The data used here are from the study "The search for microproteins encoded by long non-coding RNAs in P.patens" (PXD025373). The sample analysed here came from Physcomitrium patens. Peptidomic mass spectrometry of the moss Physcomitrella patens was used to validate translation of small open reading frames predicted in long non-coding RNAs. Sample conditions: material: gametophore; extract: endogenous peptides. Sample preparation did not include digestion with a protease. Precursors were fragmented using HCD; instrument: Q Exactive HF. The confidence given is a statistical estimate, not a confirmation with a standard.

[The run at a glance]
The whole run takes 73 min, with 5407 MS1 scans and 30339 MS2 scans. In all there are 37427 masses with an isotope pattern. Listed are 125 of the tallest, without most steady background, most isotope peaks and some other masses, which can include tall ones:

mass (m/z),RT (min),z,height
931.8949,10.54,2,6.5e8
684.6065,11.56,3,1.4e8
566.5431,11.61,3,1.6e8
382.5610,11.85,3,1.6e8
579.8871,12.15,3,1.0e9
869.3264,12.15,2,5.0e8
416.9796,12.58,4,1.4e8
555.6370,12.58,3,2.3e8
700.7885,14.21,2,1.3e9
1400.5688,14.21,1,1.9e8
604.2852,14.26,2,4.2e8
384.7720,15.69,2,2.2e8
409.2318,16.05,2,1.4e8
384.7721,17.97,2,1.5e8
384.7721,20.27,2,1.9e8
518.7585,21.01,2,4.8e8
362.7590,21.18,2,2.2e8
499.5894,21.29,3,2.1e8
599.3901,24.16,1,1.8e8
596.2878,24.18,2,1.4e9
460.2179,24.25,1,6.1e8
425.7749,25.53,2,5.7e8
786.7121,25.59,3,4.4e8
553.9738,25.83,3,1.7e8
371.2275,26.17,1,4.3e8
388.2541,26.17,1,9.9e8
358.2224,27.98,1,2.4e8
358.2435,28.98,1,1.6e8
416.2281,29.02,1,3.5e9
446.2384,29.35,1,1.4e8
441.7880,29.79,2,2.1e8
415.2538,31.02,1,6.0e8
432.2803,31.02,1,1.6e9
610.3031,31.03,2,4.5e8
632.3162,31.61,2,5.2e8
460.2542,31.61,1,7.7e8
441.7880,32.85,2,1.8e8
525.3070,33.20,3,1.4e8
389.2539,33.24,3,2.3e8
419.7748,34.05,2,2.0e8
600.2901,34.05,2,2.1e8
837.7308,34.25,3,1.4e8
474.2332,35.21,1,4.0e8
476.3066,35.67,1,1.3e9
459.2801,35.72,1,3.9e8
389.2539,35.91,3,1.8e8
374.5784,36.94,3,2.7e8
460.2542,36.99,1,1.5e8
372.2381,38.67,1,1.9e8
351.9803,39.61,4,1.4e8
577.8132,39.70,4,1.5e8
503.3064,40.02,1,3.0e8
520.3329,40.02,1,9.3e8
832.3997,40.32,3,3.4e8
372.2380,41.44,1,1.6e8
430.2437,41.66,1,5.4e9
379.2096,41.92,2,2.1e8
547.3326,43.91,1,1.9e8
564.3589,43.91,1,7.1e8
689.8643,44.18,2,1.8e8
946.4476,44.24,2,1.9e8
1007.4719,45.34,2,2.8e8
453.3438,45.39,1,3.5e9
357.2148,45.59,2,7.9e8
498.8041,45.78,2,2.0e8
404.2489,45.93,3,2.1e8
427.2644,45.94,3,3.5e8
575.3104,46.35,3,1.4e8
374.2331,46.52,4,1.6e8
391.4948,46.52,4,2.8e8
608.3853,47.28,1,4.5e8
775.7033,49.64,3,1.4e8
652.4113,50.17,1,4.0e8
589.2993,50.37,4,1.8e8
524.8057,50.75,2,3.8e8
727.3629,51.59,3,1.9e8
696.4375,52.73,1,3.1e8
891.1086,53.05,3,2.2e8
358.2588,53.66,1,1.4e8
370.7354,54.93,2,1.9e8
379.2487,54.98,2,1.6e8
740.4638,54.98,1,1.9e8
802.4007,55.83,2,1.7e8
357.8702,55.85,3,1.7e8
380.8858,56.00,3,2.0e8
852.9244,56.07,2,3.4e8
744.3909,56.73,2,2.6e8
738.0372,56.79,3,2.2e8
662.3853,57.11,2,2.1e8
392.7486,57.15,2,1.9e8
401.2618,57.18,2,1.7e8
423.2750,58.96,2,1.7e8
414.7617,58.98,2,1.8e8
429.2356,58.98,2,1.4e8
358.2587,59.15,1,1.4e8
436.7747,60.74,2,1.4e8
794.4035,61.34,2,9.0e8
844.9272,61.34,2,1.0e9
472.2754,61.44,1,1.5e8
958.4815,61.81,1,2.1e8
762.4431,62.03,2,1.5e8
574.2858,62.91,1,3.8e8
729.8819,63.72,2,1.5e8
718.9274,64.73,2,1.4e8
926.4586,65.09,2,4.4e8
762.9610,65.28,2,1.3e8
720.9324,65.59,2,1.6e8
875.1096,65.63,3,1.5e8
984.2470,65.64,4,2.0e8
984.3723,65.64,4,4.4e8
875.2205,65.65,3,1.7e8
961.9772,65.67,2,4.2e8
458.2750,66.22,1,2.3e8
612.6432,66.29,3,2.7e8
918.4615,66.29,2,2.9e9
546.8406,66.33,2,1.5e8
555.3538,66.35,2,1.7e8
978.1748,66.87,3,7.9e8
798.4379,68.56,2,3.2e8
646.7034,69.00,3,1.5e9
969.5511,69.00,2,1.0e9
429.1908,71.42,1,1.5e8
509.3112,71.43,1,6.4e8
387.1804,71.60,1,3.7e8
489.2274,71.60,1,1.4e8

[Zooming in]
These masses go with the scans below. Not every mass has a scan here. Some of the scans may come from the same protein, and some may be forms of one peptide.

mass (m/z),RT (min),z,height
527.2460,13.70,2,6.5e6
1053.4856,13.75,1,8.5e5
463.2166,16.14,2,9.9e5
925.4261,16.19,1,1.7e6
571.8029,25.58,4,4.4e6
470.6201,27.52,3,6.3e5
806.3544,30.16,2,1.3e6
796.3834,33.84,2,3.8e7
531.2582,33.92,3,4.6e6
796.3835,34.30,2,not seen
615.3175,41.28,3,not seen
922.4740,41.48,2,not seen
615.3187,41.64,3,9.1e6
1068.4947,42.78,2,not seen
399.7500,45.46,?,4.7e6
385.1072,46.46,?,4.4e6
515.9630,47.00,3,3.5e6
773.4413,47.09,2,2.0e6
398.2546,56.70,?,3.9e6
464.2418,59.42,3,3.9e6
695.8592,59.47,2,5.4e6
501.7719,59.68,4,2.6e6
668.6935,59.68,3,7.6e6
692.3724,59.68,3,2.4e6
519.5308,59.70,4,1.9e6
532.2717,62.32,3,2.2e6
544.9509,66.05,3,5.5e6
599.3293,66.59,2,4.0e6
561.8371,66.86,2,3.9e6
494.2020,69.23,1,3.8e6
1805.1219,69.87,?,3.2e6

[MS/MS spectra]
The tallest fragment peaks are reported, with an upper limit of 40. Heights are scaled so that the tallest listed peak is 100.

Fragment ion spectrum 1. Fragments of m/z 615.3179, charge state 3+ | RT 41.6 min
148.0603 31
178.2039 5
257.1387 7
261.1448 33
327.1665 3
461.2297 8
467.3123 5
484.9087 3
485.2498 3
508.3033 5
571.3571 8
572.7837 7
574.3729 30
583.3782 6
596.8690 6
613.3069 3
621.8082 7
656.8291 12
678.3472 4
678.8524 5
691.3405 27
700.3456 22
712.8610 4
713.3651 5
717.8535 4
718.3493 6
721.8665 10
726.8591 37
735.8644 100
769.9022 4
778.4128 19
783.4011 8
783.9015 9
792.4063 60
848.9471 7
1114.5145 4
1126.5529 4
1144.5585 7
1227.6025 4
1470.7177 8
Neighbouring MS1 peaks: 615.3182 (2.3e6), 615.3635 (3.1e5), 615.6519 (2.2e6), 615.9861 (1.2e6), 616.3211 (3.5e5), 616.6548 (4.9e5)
Annotated peaks: 148.06 (y1 +E); 261.14 (y2 +L); 1144.56 (b11); 572.78 (b11 2+); 656.83 (b13 2+ +PA); 700.35 (b14 2+ +S); 1470.72 (b15 +A); 735.86 (b15 2+); 792.41 (b16 2+ +L); 848.95 (b17 2+ +L); 613.31 (y12-NH3 2+); 1126.55 (b11-H2O); 691.34 (b14-H2O 2+); 726.86 (b15-H2O 2+); 783.40 (b16-H2O 2+); 327.17 (int PASA); 783.90 (b16-H2O 2+ isotope)
Assignment: IDKTGSDVRGDPASALLE
Match confidence: high
Source protein: Lon protease homolog 2, peroxisomal (LOC112286968, A0A2K1K325)

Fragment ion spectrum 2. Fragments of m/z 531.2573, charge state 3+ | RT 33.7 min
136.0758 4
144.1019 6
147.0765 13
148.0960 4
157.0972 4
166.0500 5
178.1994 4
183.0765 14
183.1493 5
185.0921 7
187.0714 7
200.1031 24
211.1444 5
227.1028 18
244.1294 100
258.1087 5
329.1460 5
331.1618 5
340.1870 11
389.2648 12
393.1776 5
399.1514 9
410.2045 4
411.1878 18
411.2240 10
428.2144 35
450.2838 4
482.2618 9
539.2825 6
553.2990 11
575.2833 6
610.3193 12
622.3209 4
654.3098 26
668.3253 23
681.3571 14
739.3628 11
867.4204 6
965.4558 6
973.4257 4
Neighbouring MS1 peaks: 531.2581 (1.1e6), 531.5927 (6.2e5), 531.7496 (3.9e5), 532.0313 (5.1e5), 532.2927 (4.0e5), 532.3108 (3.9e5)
Annotated peaks: 147.08 (y1 +Q); 244.13 (y2 +P); 331.16 (y3 +S); 428.21 (y4 +P); 654.31 (y6 +PE); 200.10 (b2 +AQ); 539.28 (b5 +PLE); 610.32 (b6 +A); 681.36 (b7 +A); 867.42 (b9 +AD); 227.10 (y2-NH3); 410.20 (y4-H2O); 411.19 (y4-NH3); 183.08 (b2-NH3); 157.10 (int PS-CO); 183.15 (int PL-CO); 185.09 (int PS); 187.07 (int AD); 211.14 (int PL); 258.11 (int AAD); 329.15 (int AAAD); 340.19 (int PLE); 411.22 (int PLEA); 482.26 (int PLEAA); 553.30 (int PLEAAA)
Assignment: AQPLEAAADAPEPSPQ
Match confidence: very high
Source protein: Uncharacterized protein (LOC112282985, A9RPW8)

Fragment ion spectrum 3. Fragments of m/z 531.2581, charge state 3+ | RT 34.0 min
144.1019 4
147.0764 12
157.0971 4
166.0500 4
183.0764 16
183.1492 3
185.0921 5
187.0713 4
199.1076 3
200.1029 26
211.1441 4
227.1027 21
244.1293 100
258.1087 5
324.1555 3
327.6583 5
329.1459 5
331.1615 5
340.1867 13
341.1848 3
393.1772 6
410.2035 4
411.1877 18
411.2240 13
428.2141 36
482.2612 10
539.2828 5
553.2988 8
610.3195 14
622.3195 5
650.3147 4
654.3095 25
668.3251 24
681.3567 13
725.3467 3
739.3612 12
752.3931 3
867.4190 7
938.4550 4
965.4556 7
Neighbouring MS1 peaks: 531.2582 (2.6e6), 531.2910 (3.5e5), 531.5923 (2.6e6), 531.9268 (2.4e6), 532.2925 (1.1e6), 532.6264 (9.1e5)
Same precursor as scan 2 and at about the same time. Recurring here: scan 2's b6, b7, b9, y1, y2, y3, y4 and y6.
Annotated peaks: 147.08 (y1 +Q); 244.13 (y2 +P); 331.16 (y3 +S); 428.21 (y4 +P); 654.31 (y6 +PE); 725.35 (y7 +A); 200.10 (b2 +AQ); 539.28 (b5 +PLE); 610.32 (b6 +A); 681.36 (b7 +A); 752.39 (b8 +A); 867.42 (b9 +D); 938.46 (b10 +A); 227.10 (y2-NH3); 410.20 (y4-H2O); 411.19 (y4-NH3); 183.08 (b2-NH3); 157.10 (int PS-CO); 183.15 (int PL-CO); 185.09 (int PS); 187.07 (int AD); 211.14 (int PL); 258.11 (int AAD); 324.16 (int PEP); 329.15 (int AAAD); 340.19 (int PLE); 411.22 (int PLEA); 482.26 (int PLEAA); 553.30 (int PLEAAA)
Assignment: AQPLEAAADAPEPSPQ
Match confidence: very high
Source protein: Uncharacterized protein (LOC112282985, A9RPW8)

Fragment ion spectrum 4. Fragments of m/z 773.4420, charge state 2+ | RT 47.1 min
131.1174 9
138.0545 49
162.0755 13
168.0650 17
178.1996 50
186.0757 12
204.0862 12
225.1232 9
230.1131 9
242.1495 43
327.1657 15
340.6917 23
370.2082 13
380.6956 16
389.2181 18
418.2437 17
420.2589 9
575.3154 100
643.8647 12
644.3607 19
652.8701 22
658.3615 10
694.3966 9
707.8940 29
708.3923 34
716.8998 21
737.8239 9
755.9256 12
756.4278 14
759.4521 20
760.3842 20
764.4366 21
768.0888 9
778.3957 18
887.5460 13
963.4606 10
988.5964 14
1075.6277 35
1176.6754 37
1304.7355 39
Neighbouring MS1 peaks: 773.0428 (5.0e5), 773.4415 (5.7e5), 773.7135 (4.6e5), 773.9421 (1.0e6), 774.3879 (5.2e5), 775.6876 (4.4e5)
Annotated peaks: 759.45 (y6); 887.55 (y7 +K); 988.60 (y8 +T); 1075.63 (y9 +S); 1176.68 (y10 +T); 1304.74 (y11 +Q); 652.87 (y11 2+); 716.90 (y12 2+ +Q); 242.15 (b2 +LQ); 370.21 (b3 +Q); 658.36 (b11 2+); 707.89 (b12 2+ +V); 643.86 (y11-H2O 2+); 644.36 (y11-NH3 2+); 708.39 (y12-NH3 2+); 225.12 (b2-NH3); 764.44 (parent-H2O 2+); 230.11 (int QT)
Assignment: LQQTSTKSVRWVL
Match confidence: very high
Source protein: Uncharacterized protein (LOC112282985, A9RPW8)

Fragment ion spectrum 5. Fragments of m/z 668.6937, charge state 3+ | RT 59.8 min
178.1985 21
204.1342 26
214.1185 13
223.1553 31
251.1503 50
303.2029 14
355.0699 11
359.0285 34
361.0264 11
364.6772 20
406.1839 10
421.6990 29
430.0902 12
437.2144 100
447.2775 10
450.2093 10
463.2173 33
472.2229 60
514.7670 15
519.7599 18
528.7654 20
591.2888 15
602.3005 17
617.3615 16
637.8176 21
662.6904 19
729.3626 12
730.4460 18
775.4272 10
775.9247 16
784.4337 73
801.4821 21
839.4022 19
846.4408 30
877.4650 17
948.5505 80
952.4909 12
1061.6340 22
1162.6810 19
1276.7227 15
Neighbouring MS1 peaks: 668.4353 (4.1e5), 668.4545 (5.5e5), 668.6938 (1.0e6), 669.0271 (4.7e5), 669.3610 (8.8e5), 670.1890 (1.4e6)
Annotated peaks: 204.13 (y2 +GK); 303.20 (y3 +V); 617.36 (y6 +SNL); 730.45 (y7 +L); 801.48 (y8 +A); 948.55 (y9 +F); 1061.63 (y10 +I); 1162.68 (y11 +T); 1276.72 (y12 +N); 784.43 (y15 2+ +PGH); 877.47 (y17 2+ +AD); 251.15 (b2 +HL); 437.21 (b4 +AD); 591.29 (b6 +PG); 364.68 (b7 2+ +H); 421.70 (b8 2+ +N); 472.22 (b9 2+ +T); 528.77 (b10 2+ +I); 602.30 (b11 2+ +F); 637.82 (b12 2+ +A); 775.43 (y15-H2O 2+); 775.92 (y15-NH3 2+); 463.22 (b9-H2O 2+); 519.76 (b10-H2O 2+); 729.36 (b14-NH3 2+); 223.16 (a2); 662.69 (parent-H2O 3+); 406.18 (int PGHN)
Assignment: HLADPGHNTIFALSNLVGK
Match confidence: very high
Source protein: Chlorophyll a-b binding protein, chloroplastic (PHYPA_025495, A0A2K1IW94)

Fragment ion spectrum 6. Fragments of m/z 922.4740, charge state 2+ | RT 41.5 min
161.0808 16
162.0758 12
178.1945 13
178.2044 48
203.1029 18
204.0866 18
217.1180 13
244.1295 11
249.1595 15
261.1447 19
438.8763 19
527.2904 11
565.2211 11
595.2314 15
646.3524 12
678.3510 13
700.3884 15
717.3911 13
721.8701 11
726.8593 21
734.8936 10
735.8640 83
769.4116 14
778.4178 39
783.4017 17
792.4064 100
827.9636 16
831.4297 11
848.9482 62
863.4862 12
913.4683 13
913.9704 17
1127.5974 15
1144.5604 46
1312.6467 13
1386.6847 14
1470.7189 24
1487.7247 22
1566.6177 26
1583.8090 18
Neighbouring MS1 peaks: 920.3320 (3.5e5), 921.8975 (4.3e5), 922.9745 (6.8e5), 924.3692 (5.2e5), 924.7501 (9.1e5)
The same neutral mass as scan 1, at another charge and at about the same time. Recurring here: scan 1's b11, b15, b15 2+, b16 2+, b17 2+ and y2.
Annotated peaks: 261.14 (y2 +LE); 700.39 (y7); 1127.60 (y11); 1386.68 (y14 +GSD); 1487.72 (y15 +T); 1144.56 (b11); 1312.65 (b13 +PA); 1470.72 (b15 +SA); 735.86 (b15 2+); 1583.81 (b16 +L); 792.41 (b16 2+); 848.95 (b17 2+ +L); 726.86 (b15-H2O 2+); 783.40 (b16-H2O 2+); 913.47 (parent-H2O 2+); 244.13 (int DK); 913.97 (parent-H2O 2+ isotope)
Assignment: IDKTGSDVRGDPASALLE
Match confidence: high
Source protein: Lon protease homolog 2, peroxisomal (LOC112286968, A0A2K1K325)

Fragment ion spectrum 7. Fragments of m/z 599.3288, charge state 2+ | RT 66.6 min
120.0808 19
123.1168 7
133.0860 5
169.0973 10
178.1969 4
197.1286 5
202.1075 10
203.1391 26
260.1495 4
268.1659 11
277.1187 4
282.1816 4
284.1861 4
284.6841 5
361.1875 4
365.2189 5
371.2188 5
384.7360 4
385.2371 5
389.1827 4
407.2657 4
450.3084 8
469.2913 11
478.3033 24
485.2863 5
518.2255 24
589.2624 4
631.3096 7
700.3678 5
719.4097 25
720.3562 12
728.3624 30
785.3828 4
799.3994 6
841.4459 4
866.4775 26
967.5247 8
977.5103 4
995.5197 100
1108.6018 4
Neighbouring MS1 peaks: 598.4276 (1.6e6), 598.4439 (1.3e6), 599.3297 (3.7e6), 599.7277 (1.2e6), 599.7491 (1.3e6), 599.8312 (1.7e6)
Annotated peaks: 203.14 (y2 +LA); 720.36 (y7); 169.10 (b2 +AP); 268.17 (b3 +V); 365.22 (b4 +P); 478.30 (b5 +L); 719.41 (b8 +PSG); 866.48 (b9 +F); 995.52 (b10 +E); 1108.60 (b11 +L); 977.51 (b10-H2O); 450.31 (a5); 967.52 (a10); 197.13 (int PV); 277.12 (int FE); 389.18 (int PSGF); 407.27 (int PVPL); 518.23 (int PSGFE); 631.31 (int PSGFEL); 120.08 (immonium F)
Assignment: APVPLPSGFELA
Match confidence: very high
Source protein: Uncharacterized protein (LOC112282985, A9RPW8)

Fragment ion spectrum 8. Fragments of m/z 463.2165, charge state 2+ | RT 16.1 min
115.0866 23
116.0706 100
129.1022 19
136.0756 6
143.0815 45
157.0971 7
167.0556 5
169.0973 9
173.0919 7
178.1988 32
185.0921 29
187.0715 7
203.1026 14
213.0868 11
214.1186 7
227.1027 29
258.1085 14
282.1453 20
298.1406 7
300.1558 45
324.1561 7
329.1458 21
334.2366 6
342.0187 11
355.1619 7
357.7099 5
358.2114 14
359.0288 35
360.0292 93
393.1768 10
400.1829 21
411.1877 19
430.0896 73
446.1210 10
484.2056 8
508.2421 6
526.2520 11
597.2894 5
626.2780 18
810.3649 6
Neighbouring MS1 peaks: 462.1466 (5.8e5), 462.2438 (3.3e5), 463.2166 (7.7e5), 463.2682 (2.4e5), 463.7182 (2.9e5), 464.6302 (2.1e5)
Annotated peaks: 116.07 (y1 +P); 203.10 (y2 +S); 300.16 (y3 +P); 526.25 (y5 +PE); 597.29 (y6 +A); 143.08 (b2 +AA); 214.12 (b3 +A); 329.15 (b4 +D); 400.18 (b5 +A); 626.28 (b7 +PE); 810.36 (b9 +PS); 185.09 (y2-H2O); 282.15 (y3-H2O); 411.19 (y4-H2O); 508.24 (y5-H2O); 115.09 (a2); 169.10 (int AP); 187.07 (int AD); 227.10 (int PE); 258.11 (int AAD); 298.14 (int APE); 324.16 (int PEP); 355.16 (int ADAP)
Assignment: AAADAPEPSP
Match confidence: very high
Source protein: Uncharacterized protein (LOC112282985, A9RPW8)

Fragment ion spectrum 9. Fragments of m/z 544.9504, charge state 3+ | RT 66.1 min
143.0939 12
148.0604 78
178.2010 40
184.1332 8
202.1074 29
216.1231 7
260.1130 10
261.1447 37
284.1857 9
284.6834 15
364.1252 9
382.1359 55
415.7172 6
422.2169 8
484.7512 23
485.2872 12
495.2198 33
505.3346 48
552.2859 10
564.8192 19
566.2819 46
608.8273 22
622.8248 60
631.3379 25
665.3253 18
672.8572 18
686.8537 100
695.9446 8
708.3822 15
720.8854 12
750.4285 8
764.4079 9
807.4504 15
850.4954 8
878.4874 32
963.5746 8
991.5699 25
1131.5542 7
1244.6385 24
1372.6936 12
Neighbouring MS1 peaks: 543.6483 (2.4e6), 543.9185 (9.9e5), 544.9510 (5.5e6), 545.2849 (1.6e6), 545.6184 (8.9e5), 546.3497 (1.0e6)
Annotated peaks: 148.06 (y1 +E); 261.14 (y2 +L); 382.14 (b3 +DEH); 495.22 (b4 +L); 665.33 (b6 +AV); 484.75 (b8 2+ +FR); 1131.55 (b9 +Y); 566.28 (b9 2+); 1244.64 (b10 +L); 622.82 (b10 2+); 1372.69 (b11 +Q); 686.85 (b11 2+); 364.13 (b3-H2O)
Assignment: DEHLAVFRYLQLE
Match confidence: very high
Source protein: Uncharacterized protein (LOC112282985, A9RPW8)

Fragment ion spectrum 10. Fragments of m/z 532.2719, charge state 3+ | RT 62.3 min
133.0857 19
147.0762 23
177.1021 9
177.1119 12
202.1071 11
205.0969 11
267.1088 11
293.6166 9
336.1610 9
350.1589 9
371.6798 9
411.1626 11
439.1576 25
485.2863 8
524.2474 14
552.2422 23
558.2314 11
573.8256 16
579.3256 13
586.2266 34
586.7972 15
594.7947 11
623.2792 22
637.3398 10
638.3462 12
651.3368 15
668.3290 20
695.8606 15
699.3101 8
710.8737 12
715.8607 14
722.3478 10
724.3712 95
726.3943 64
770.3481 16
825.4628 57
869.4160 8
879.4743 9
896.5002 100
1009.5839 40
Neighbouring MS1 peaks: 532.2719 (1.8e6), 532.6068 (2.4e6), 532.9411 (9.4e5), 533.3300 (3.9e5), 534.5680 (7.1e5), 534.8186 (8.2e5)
Annotated peaks: 147.08 (y1 +Q); 579.33 (y4 +RYL); 726.39 (y5 +F); 825.46 (y6 +V); 896.50 (y7 +A); 1009.58 (y8 +L); 573.83 (y9 2+ +H); 638.35 (y10 2+ +E); 695.86 (y11 2+ +D); 724.37 (y12 2+ +G); 205.10 (b2 +FG); 586.23 (b5 +DEH); 293.62 (b5 2+); 699.31 (b6 +L); 350.16 (b6 2+); 770.35 (b7 +A); 869.42 (b8 +V); 586.80 (b10 2+ +FR); 668.33 (b11 2+ +Y); 879.47 (y7-NH3); 715.86 (b12-H2O 2+); 177.10 (a2); 558.23 (a5); 267.11 (int EH); 439.16 (int GDEH)
Assignment: FGDEHLAVFRYLQ
Match confidence: very high
Source protein: Uncharacterized protein (LOC112282985, A9RPW8)

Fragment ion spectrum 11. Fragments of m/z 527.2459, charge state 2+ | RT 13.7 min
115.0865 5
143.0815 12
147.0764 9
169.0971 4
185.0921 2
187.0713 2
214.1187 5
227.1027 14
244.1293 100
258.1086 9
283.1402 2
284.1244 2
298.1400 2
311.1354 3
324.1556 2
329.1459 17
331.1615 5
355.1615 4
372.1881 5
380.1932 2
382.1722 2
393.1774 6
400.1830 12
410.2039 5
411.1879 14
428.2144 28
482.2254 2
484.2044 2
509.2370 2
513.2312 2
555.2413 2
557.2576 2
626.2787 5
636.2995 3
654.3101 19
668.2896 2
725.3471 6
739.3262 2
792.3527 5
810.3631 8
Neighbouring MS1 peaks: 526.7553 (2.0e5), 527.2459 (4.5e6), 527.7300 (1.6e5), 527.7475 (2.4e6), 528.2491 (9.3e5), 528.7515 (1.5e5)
Compared with scan 8, this peptide measures about 128.06 Da heavier. Recurring here: that scan's b2, b3, b4, b5, b7 and b9. Shifted by that mass: scan 8's y1 to 244.13 (y2 here), y2 to 331.16 (y3 here), y3 to 428.21 (y4 here), y5 to 654.31 (y6 here), y6 to 725.35 (y7 here).
Annotated peaks: 147.08 (y1 +Q); 244.13 (y2 +P); 331.16 (y3 +S); 428.21 (y4 +P); 557.26 (y5 +E); 654.31 (y6 +P); 725.35 (y7 +A); 143.08 (b2 +AA); 214.12 (b3 +A); 329.15 (b4 +D); 400.18 (b5 +A); 626.28 (b7 +PE); 810.36 (b9 +PS); 227.10 (y2-NH3); 410.20 (y4-H2O); 411.19 (y4-NH3); 636.30 (y6-H2O); 311.14 (b4-H2O); 382.17 (b5-H2O); 792.35 (b9-H2O); 115.09 (a2); 372.19 (a5); 169.10 (int AP); 185.09 (int PS); 187.07 (int AD); 258.11 (int AAD); 284.12 (int DAP); 298.14 (int APE); 324.16 (int PEP); 355.16 (int ADAP)
Assignment: AAADAPEPSPQ
Match confidence: very high
Source protein: Uncharacterized protein (LOC112282985, A9RPW8)

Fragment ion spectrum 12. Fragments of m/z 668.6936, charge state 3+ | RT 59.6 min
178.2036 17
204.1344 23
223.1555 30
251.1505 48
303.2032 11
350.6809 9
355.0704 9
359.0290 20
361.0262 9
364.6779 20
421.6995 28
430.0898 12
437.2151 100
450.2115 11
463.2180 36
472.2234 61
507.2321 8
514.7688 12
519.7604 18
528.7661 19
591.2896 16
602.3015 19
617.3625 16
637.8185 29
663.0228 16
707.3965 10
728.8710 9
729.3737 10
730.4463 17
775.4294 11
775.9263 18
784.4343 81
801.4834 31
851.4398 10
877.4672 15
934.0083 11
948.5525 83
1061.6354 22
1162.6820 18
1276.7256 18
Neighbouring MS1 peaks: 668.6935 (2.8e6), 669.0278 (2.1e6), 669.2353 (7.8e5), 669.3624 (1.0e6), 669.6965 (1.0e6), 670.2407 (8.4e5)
The same precursor as scan 5 and at about the same time. The peaks in common include scan 5's y7, y8, y9, y10, y11, y12, y15 2+ and y17 2+.
Annotated peaks: 204.13 (y2 +GK); 303.20 (y3 +V); 617.36 (y6 +SNL); 730.45 (y7 +L); 801.48 (y8 +A); 948.55 (y9 +F); 1061.64 (y10 +I); 1162.68 (y11 +T); 1276.73 (y12 +N); 707.40 (y13 2+ +H); 784.43 (y15 2+ +PG); 877.47 (y17 2+ +AD); 934.01 (y18 2+ +L); 251.15 (b2 +HL); 437.22 (b4 +AD); 591.29 (b6 +PG); 364.68 (b7 2+ +H); 421.70 (b8 2+ +N); 472.22 (b9 2+ +T); 528.77 (b10 2+ +I); 602.30 (b11 2+ +F); 637.82 (b12 2+ +A); 851.44 (b16 2+); 775.43 (y15-H2O 2+); 775.93 (y15-NH3 2+); 463.22 (b9-H2O 2+); 519.76 (b10-H2O 2+); 728.87 (b14-H2O 2+); 223.16 (a2); 663.02 (parent-NH3 3+); 507.23 (int PGHNT); 729.37 (b14-H2O 2+ isotope)
Assignment: HLADPGHNTIFALSNLVGK
Match confidence: very high
Source protein: Chlorophyll a-b binding protein, chloroplastic (PHYPA_025495, A0A2K1IW94)

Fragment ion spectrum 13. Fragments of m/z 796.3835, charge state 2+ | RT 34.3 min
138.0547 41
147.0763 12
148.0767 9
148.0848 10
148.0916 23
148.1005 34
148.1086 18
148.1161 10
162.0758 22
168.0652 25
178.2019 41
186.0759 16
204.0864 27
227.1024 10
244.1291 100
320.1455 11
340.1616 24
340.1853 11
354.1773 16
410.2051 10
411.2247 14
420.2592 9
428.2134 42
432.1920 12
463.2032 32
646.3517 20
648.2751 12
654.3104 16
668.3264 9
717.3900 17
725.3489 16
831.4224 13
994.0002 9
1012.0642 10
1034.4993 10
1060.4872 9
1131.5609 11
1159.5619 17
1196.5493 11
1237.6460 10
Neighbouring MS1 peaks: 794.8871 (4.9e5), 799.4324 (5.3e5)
The same neutral mass as scan 3, in a different charge state and at about the same time. The peaks in common include that scan's y1, y2, y4, y6 and y7.
Annotated peaks: 147.08 (y1 +Q); 244.13 (y2 +P); 428.21 (y4 +PS); 654.31 (y6 +PE); 725.35 (y7 +A); 227.10 (y2-NH3); 410.21 (y4-H2O); 340.19 (int PLE); 411.22 (int PLEA)
Assignment: AQPLEAAADAPEPSPQ
Match confidence: high
Source protein: Uncharacterized protein (LOC112282985, A9RPW8)

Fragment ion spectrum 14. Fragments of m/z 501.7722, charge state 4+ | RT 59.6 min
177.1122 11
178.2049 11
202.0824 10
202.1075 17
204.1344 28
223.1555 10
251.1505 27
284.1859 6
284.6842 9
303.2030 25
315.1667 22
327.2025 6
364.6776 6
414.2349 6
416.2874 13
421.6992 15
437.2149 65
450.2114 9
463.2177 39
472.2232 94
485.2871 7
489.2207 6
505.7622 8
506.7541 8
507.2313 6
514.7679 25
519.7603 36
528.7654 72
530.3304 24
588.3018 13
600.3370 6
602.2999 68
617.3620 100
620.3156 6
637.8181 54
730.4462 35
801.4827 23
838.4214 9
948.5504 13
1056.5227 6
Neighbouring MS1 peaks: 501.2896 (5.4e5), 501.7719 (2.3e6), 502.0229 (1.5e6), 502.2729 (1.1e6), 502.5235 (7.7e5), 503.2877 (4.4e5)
The same neutral mass as scan 5, at another charge and at about the same time. Shared peaks include that scan's b11 2+, b12 2+, y2, y3, y6, y7, y8 and y9.
Annotated peaks: 204.13 (y2 +GK); 303.20 (y3 +V); 416.29 (y4 +L); 530.33 (y5 +N); 617.36 (y6 +S); 730.45 (y7 +L); 801.48 (y8 +A); 948.55 (y9 +F); 251.15 (b2 +HL); 437.21 (b4 +AD); 364.68 (b7 2+ +PGH); 421.70 (b8 2+ +N); 472.22 (b9 2+ +T); 1056.52 (b10 +I); 528.77 (b10 2+); 602.30 (b11 2+ +F); 637.82 (b12 2+ +A); 600.34 (y6-NH3); 463.22 (b9-H2O 2+); 519.76 (b10-H2O 2+); 223.16 (a2); 202.08 (int SN); 315.17 (int LSN); 327.20 (int NLV); 414.23 (int SNLV); 507.23 (int PGHNT); 620.32 (int PGHNTI)
Assignment: HLADPGHNTIFALSNLVGK
Match confidence: very high
Source protein: Chlorophyll a-b binding protein, chloroplastic (PHYPA_025495, A0A2K1IW94)

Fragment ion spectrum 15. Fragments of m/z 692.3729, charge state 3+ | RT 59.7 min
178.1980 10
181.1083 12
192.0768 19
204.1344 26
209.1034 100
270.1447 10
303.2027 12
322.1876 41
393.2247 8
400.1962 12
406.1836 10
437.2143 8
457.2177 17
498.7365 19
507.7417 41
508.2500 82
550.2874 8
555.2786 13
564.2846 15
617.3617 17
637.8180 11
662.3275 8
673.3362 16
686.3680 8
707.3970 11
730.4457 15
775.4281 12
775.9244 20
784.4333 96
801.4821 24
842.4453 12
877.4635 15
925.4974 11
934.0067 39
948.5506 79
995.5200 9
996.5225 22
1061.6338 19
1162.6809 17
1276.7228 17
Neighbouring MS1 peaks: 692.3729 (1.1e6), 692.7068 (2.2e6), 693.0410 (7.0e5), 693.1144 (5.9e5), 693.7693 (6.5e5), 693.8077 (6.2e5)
Against scan 14, this peptide measures about 71.04 Da heavier. Shared peaks include scan 14's y2, y3, y6, y7, y8 and y9. Shifted by that mass, divided by the ion's charge: that scan's b2 to 322.19 (b3 here), b4 to 508.25 (b5 here), b7 2+ to 400.20 (b8 2+ here), b8 2+ to 457.22 (b9 2+ here), b9 2+ to 507.74 (b10 2+ here).
Annotated peaks: 204.13 (y2 +GK); 303.20 (y3 +V); 617.36 (y6 +SNL); 730.45 (y7 +L); 801.48 (y8 +A); 948.55 (y9 +F); 1061.63 (y10 +I); 1162.68 (y11 +T); 1276.72 (y12 +N); 707.40 (y13 2+ +H); 784.43 (y15 2+ +PG); 877.46 (y17 2+ +AD); 934.01 (y18 2+ +L); 209.10 (b2 +AH); 322.19 (b3 +L); 393.22 (b4 +A); 508.25 (b5 +D); 662.33 (b7 +PG); 400.20 (b8 2+ +H); 457.22 (b9 2+ +N); 507.74 (b10 2+ +T); 564.28 (b11 2+ +I); 637.82 (b12 2+ +F); 673.34 (b13 2+ +A); 775.43 (y15-H2O 2+); 775.92 (y15-NH3 2+); 925.50 (y18-NH3 2+); 498.74 (b10-H2O 2+); 555.28 (b11-H2O 2+); 181.11 (a2); 686.37 (parent-H2O 3+); 406.18 (int PGHN); 437.21 (int HLAD)
Assignment: AHLADPGHNTIFALSNLVGK
Match confidence: very high
Source protein: Chlorophyll a-b binding protein, chloroplastic (PHYPA_025495, A0A2K1IW94)

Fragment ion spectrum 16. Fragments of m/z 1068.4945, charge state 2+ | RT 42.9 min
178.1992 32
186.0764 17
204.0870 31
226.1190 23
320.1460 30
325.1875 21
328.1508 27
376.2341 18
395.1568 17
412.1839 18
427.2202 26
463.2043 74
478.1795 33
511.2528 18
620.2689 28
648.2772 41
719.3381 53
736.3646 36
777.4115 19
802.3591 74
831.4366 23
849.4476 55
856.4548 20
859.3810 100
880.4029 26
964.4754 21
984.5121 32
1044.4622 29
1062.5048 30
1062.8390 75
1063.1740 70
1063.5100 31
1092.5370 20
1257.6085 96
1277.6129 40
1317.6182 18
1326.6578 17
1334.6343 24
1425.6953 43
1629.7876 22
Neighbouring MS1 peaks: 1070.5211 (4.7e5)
Annotated peaks: 478.18 (y5); 802.36 (y9); 859.38 (y10 +G); 1044.46 (y12 +GQ); 226.12 (b2 +QP); 412.18 (b4 +DA); 736.36 (b7 +PQV); 849.45 (b8 +I); 964.48 (b9 +D); 1092.54 (b10 +Q); 1277.61 (b12 +GQ); 1334.63 (b13 +G); 395.16 (b4-NH3); 620.27 (b6-NH3); 719.34 (b7-NH3); 831.44 (b8-H2O); 1317.62 (b13-NH3); 325.19 (int PQV); 511.25 (int PGGIAD)
Assignment: QPDAPQVIDQGQGPGGIADSGE
Match confidence: high
Source protein: Lon protease homolog 2, peroxisomal (LOC112286968, A0A2K1K325)
Looks chimeric with: LVDRDSGLQTGDPAGFTATDT [z=2] - 856.45 (b8); 880.40 (y9); 984.51 (b9); 1257.61 (b12); 1425.70 (b14); 1629.79 (b16)

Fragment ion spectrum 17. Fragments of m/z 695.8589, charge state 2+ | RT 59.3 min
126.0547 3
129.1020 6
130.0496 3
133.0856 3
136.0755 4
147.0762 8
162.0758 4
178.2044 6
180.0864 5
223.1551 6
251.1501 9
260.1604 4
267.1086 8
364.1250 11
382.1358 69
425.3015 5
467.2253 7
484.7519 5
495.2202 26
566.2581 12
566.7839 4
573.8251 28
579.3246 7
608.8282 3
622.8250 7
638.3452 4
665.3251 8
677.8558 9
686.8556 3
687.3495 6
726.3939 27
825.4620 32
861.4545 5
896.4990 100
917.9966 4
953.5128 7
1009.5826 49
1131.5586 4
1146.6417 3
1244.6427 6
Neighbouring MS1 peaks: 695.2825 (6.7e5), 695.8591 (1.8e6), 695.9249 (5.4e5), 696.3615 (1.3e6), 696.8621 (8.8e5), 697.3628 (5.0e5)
Compared with scan 10, the neutral mass is about 204.09 Da lighter. The peaks in common include that scan's y1, y4, y5, y6, y7, y8, y9 2+ and y10 2+. Moved by the same mass, divided by the ion's charge: that scan's b5 to 382.14 (b3 here), b6 to 495.22 (b4 here), b7 to 566.26 (b5 here), b8 to 665.33 (b6 here), b10 2+ to 484.75 (b8 2+ here).
Annotated peaks: 147.08 (y1 +Q); 260.16 (y2 +L); 579.32 (y4 +RY); 726.39 (y5 +F); 825.46 (y6 +V); 896.50 (y7 +A); 1009.58 (y8 +L); 1146.64 (y9 +H); 573.83 (y9 2+); 638.35 (y10 2+ +E); 382.14 (b3 +DEH); 495.22 (b4 +L); 566.26 (b5 +A); 665.33 (b6 +V); 484.75 (b8 2+ +FR); 1131.56 (b9 +Y); 1244.64 (b10 +L); 622.83 (b10 2+); 130.05 (y1-NH3); 364.13 (b3-H2O); 467.23 (a4); 686.86 (parent-H2O 2+); 687.35 (parent-NH3 2+); 223.16 (int HL-CO); 251.15 (int HL); 267.11 (int EH); 136.08 (immonium Y)
Assignment: DEHLAVFRYLQ
Match confidence: very high
Source protein: Uncharacterized protein (LOC112282985, A9RPW8)

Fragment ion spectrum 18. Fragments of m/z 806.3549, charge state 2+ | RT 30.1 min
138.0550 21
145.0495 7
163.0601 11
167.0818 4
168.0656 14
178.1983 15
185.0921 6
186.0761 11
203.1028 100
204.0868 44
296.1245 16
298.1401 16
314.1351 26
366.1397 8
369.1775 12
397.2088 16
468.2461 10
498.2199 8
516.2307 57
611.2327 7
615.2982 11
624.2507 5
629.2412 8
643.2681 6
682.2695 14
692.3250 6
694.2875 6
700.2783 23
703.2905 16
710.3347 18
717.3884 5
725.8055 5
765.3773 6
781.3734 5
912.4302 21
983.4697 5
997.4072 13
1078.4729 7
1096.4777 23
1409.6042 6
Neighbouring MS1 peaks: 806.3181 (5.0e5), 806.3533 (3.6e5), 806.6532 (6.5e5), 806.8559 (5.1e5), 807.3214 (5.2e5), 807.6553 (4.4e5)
Annotated peaks: 203.10 (y2 +PS); 516.23 (y5 +PSE); 615.30 (y6 +V); 912.43 (y9 +PAE); 983.47 (y10 +A); 629.24 (b6); 700.28 (b7 +A); 997.41 (b10 +PAE); 1096.48 (b11 +V); 1409.60 (b14 +PSE); 185.09 (y2-H2O); 314.14 (y3-H2O); 498.22 (y5-H2O); 611.23 (b6-H2O); 682.27 (b7-H2O); 1078.47 (b11-H2O); 298.14 (int PAE); 369.18 (int PAEA); 397.21 (int PAEV)
Assignment: EDSPAEAPAEVPSEPS
Match confidence: high
Source protein: Uncharacterized protein (LOC112282985, A9RPW8)

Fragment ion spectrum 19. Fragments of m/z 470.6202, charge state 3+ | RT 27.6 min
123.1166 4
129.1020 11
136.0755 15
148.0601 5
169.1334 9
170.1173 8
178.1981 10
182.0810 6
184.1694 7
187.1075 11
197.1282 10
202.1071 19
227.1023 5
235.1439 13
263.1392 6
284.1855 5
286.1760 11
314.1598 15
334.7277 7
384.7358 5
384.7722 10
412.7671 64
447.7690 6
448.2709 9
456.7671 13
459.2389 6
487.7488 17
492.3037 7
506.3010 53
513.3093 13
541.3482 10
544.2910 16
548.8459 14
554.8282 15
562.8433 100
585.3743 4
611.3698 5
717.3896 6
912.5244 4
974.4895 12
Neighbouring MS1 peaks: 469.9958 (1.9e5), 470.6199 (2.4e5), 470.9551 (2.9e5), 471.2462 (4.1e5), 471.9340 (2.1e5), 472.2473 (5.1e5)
Annotated peaks: 286.18 (y3 +PVA); 912.52 (b8); 456.77 (b8 2+); 506.30 (b9 2+ +V); 562.84 (b10 2+ +I); 611.37 (b11 2+ +P)
Assignment: RVKDKADVVIPVA
Match confidence: high
Source protein: Uncharacterized protein (LOC112282985, A9RPW8)

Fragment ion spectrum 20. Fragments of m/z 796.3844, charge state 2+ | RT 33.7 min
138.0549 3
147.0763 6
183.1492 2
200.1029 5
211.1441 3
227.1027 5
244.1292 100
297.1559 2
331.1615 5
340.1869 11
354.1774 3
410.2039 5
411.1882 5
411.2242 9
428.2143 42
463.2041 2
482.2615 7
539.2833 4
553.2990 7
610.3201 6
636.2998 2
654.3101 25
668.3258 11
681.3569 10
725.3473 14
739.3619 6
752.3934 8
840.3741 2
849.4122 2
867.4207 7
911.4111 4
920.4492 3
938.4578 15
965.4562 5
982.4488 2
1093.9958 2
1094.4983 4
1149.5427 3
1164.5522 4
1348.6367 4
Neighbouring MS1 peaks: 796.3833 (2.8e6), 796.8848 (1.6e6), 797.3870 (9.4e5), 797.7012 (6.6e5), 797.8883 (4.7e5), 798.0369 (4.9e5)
Same neutral mass as scan 3, in a different charge state and at about the same time. Recurring here: that scan's b9, b10, y1, y2, y3, y4, y6 and y7.
Annotated peaks: 147.08 (y1 +Q); 244.13 (y2 +P); 331.16 (y3 +S); 428.21 (y4 +P); 654.31 (y6 +PE); 725.35 (y7 +A); 840.37 (y8 +D); 911.41 (y9 +A); 982.45 (y10 +A); 200.10 (b2 +AQ); 297.16 (b3 +P); 539.28 (b5 +LE); 610.32 (b6 +A); 681.36 (b7 +A); 752.39 (b8 +A); 867.42 (b9 +D); 938.46 (b10 +A); 1164.55 (b12 +PE); 1348.64 (b14 +PS); 227.10 (y2-NH3); 410.20 (y4-H2O); 411.19 (y4-NH3); 636.30 (y6-H2O); 849.41 (b9-H2O); 920.45 (b10-H2O); 183.15 (int PL-CO); 211.14 (int PL); 340.19 (int PLE); 411.22 (int PLEA); 482.26 (int PLEAA); 553.30 (int PLEAAA)
Assignment: AQPLEAAADAPEPSPQ
Match confidence: very high
Source protein: Uncharacterized protein (LOC112282985, A9RPW8)

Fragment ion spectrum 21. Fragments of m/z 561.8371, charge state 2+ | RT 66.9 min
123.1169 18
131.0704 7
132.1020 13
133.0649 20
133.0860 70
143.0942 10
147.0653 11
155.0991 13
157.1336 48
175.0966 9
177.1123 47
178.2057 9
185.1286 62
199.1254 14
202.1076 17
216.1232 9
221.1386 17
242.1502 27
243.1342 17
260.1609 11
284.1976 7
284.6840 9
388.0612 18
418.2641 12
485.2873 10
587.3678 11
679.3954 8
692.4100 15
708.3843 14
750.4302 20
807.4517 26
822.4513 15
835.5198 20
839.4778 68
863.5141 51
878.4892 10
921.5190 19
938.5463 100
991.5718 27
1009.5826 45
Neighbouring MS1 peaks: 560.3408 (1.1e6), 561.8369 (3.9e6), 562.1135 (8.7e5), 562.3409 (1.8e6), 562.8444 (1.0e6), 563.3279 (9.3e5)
Annotated peaks: 132.10 (y1 +L); 260.16 (y2 +Q); 692.41 (y5 +RYL); 839.48 (y6 +F); 938.55 (y7 +V); 1009.58 (y8 +A); 185.13 (b2 +LA); 284.20 (b3 +V); 587.37 (b5 +FR); 750.43 (b6 +Y); 863.51 (b7 +L); 991.57 (b8 +Q); 242.15 (y2-H2O); 243.13 (y2-NH3); 822.45 (y6-NH3); 921.52 (y7-NH3); 157.13 (a2); 835.52 (a7)
Assignment: LAVFRYLQL
Match confidence: very high
Source protein: Uncharacterized protein (LOC112282985, A9RPW8)

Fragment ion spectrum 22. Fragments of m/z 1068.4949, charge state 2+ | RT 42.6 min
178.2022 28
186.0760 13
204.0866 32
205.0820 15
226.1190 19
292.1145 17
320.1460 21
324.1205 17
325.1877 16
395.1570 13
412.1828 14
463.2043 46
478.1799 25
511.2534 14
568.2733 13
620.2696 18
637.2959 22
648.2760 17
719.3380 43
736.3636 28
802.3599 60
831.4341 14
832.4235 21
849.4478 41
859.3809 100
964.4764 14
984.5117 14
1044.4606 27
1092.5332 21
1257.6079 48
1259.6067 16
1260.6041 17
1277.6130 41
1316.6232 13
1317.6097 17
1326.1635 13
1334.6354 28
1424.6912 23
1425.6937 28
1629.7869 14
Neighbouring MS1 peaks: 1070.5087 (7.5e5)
The same precursor as scan 16 and at about the same time. Recurring here: that scan's b9, b10, b12, b13, y5, y9, y10 and y12.
Annotated peaks: 205.08 (y2 +GE); 292.11 (y3 +S); 478.18 (y5 +AD); 802.36 (y9); 859.38 (y10 +G); 1044.46 (y12 +GQ); 226.12 (b2 +QP); 412.18 (b4 +DA); 637.30 (b6 +PQ); 736.36 (b7 +V); 849.45 (b8 +I); 964.48 (b9 +D); 1092.53 (b10 +Q); 1277.61 (b12 +GQ); 1334.64 (b13 +G); 324.12 (b3-NH3); 395.16 (b4-NH3); 620.27 (b6-NH3); 719.34 (b7-NH3); 831.43 (b8-H2O); 832.42 (b8-NH3); 1259.61 (b12-H2O); 1316.62 (b13-H2O); 1317.61 (b13-NH3); 325.19 (int PQV); 511.25 (int PGGIAD); 1260.60 (b12-H2O isotope)
Assignment: QPDAPQVIDQGQGPGGIADSGE
Match confidence: very high
Source protein: Lon protease homolog 2, peroxisomal (LOC112286968, A0A2K1K325)
Looks chimeric with: LVDRDSGLQTGDPAGFTATDT [z=2] - 984.51 (b9); 1257.61 (b12); 1425.69 (b14); 1629.79 (b16)

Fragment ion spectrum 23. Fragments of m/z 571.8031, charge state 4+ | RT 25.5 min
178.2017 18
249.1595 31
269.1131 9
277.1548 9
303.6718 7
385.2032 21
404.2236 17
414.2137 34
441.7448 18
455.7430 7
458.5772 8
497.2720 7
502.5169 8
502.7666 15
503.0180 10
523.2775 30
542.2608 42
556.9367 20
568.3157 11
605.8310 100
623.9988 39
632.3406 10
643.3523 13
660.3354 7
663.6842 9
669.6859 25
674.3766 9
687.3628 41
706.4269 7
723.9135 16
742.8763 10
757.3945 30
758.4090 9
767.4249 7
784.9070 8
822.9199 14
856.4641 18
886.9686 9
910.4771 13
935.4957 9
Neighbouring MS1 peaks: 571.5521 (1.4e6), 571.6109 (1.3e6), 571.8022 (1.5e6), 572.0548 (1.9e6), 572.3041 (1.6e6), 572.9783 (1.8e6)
Annotated peaks: nothing assigned
Assignment: no confident match
Some peaks fit a peptide that may have been co-isolated: YLHPKDGVYPEKVNAGRSPVG [z=4] - 277.15 (b2); 414.21 (b3); 643.35 (y7); 757.39 (y8); 856.46 (y9); 910.48 (b8)

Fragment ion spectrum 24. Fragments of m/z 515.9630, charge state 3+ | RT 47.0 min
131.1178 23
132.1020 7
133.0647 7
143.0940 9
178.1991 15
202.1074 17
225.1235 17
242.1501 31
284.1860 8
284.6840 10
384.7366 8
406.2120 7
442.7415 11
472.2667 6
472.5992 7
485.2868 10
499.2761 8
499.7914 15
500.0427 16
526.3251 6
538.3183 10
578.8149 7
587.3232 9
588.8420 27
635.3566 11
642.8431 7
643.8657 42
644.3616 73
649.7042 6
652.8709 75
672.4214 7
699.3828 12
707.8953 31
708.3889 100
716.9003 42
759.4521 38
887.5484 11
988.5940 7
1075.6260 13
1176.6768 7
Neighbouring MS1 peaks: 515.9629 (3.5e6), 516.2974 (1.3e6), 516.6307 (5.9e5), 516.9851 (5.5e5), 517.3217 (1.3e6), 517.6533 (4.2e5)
The same neutral mass as scan 4, in a different charge state and at about the same time. Recurring here: that scan's b12 2+, y6, y7, y8, y9, y10, y11 2+ and y12 2+.
Annotated peaks: 132.10 (y1 +L); 672.42 (y5); 759.45 (y6 +S); 887.55 (y7 +K); 988.59 (y8 +T); 1075.63 (y9 +S); 538.32 (y9 2+); 1176.68 (y10 +T); 588.84 (y10 2+); 652.87 (y11 2+ +Q); 716.90 (y12 2+ +Q); 242.15 (b2 +LQ); 707.90 (b12 2+); 643.87 (y11-H2O 2+); 644.36 (y11-NH3 2+); 708.39 (y12-NH3 2+); 225.12 (b2-NH3); 699.38 (b12-NH3 2+)
Assignment: LQQTSTKSVRWVL
Match confidence: very high
Source protein: Uncharacterized protein (LOC112282985, A9RPW8)

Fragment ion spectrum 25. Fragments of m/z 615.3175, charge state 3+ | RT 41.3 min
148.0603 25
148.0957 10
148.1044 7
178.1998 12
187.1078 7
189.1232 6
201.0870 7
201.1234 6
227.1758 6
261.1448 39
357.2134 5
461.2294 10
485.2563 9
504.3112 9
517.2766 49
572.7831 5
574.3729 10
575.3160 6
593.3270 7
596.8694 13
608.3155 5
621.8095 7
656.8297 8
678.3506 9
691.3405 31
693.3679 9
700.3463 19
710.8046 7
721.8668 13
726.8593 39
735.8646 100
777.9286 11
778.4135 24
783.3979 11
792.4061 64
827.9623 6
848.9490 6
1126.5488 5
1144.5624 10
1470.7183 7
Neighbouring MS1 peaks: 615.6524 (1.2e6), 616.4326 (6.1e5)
The same precursor as scan 1 and at about the same time. Shared peaks include scan 1's b13 2+, b14 2+, b15, b15 2+, b16 2+, b17 2+, y1 and y2.
Annotated peaks: 148.06 (y1 +E); 261.14 (y2 +L); 357.21 (b3 +IDK); 1144.56 (b11); 572.78 (b11 2+); 656.83 (b13 2+ +PA); 700.35 (b14 2+ +S); 1470.72 (b15 +A); 735.86 (b15 2+); 792.41 (b16 2+ +L); 848.95 (b17 2+ +L); 1126.55 (b11-H2O); 691.34 (b14-H2O 2+); 726.86 (b15-H2O 2+); 783.40 (b16-H2O 2+); 201.12 (a2); 227.18 (int LL)
Assignment: IDKTGSDVRGDPASALLE
Match confidence: high
Source protein: Lon protease homolog 2, peroxisomal (LOC112286968, A0A2K1K325)

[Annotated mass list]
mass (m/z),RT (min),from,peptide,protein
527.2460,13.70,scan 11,AAADAPEPSPQ,Uncharacterized protein (A9RPW8)
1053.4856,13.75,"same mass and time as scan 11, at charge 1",AAADAPEPSPQ,Uncharacterized protein (A9RPW8)
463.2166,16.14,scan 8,AAADAPEPSP,Uncharacterized protein (A9RPW8)
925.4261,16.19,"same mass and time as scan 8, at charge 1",AAADAPEPSP,Uncharacterized protein (A9RPW8)
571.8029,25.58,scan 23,unassigned,-
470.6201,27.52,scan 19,RVKDKADVVIPVA,Uncharacterized protein (A9RPW8)
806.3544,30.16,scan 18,EDSPAEAPAEVPSEPS,Uncharacterized protein (A9RPW8)
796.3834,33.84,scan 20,AQPLEAAADAPEPSPQ,Uncharacterized protein (A9RPW8)
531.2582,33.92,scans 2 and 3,AQPLEAAADAPEPSPQ,Uncharacterized protein (A9RPW8)
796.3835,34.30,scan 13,AQPLEAAADAPEPSPQ,Uncharacterized protein (A9RPW8)
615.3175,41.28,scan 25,IDKTGSDVRGDPASALLE,"Lon protease homolog 2, peroxisomal (A0A2K1K325)"
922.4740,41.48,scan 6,IDKTGSDVRGDPASALLE,"Lon protease homolog 2, peroxisomal (A0A2K1K325)"
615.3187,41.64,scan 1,IDKTGSDVRGDPASALLE,"Lon protease homolog 2, peroxisomal (A0A2K1K325)"
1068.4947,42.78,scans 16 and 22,QPDAPQVIDQGQGPGGIADSGE,"Lon protease homolog 2, peroxisomal (A0A2K1K325)"
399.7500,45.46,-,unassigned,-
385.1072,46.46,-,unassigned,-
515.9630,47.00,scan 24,LQQTSTKSVRWVL,Uncharacterized protein (A9RPW8)
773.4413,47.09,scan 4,LQQTSTKSVRWVL,Uncharacterized protein (A9RPW8)
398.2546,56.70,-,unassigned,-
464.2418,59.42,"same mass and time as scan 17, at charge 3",DEHLAVFRYLQ,Uncharacterized protein (A9RPW8)
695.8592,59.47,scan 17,DEHLAVFRYLQ,Uncharacterized protein (A9RPW8)
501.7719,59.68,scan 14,HLADPGHNTIFALSNLVGK,"Chlorophyll a-b binding protein, chloroplastic (A0A2K1IW94)"
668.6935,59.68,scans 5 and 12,HLADPGHNTIFALSNLVGK,"Chlorophyll a-b binding protein, chloroplastic (A0A2K1IW94)"
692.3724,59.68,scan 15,AHLADPGHNTIFALSNLVGK,"Chlorophyll a-b binding protein, chloroplastic (A0A2K1IW94)"
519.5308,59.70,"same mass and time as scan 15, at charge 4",AHLADPGHNTIFALSNLVGK,"Chlorophyll a-b binding protein, chloroplastic (A0A2K1IW94)"
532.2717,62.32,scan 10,FGDEHLAVFRYLQ,Uncharacterized protein (A9RPW8)
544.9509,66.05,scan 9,DEHLAVFRYLQLE,Uncharacterized protein (A9RPW8)
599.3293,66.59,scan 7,APVPLPSGFELA,Uncharacterized protein (A9RPW8)
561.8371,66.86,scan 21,LAVFRYLQL,Uncharacterized protein (A9RPW8)
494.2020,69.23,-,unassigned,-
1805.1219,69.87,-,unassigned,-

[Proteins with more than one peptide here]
- Scans 1, 6, 16, 22 and 25: 2 peptides of Lon protease homolog 2, peroxisomal (LOC112286968, A0A2K1K325). These scans cover residues 486-503 and 635-656 of its 900 residues.
- Scans 2, 3, 4, 7, 8, 9, 10, 11, 13, 17, 18, 19, 20, 21 and 24: 11 peptides of Uncharacterized protein (LOC112282985, A9RPW8). These scans cover residues 113-125, 138-149, 157-169, 219-249 and 259-274 of its 274 residues.
- Scans 5, 12, 14 and 15: 2 peptides of Chlorophyll a-b binding protein, chloroplastic (PHYPA_025495, A0A2K1IW94). These scans cover residues 254-273 of its 273 residues.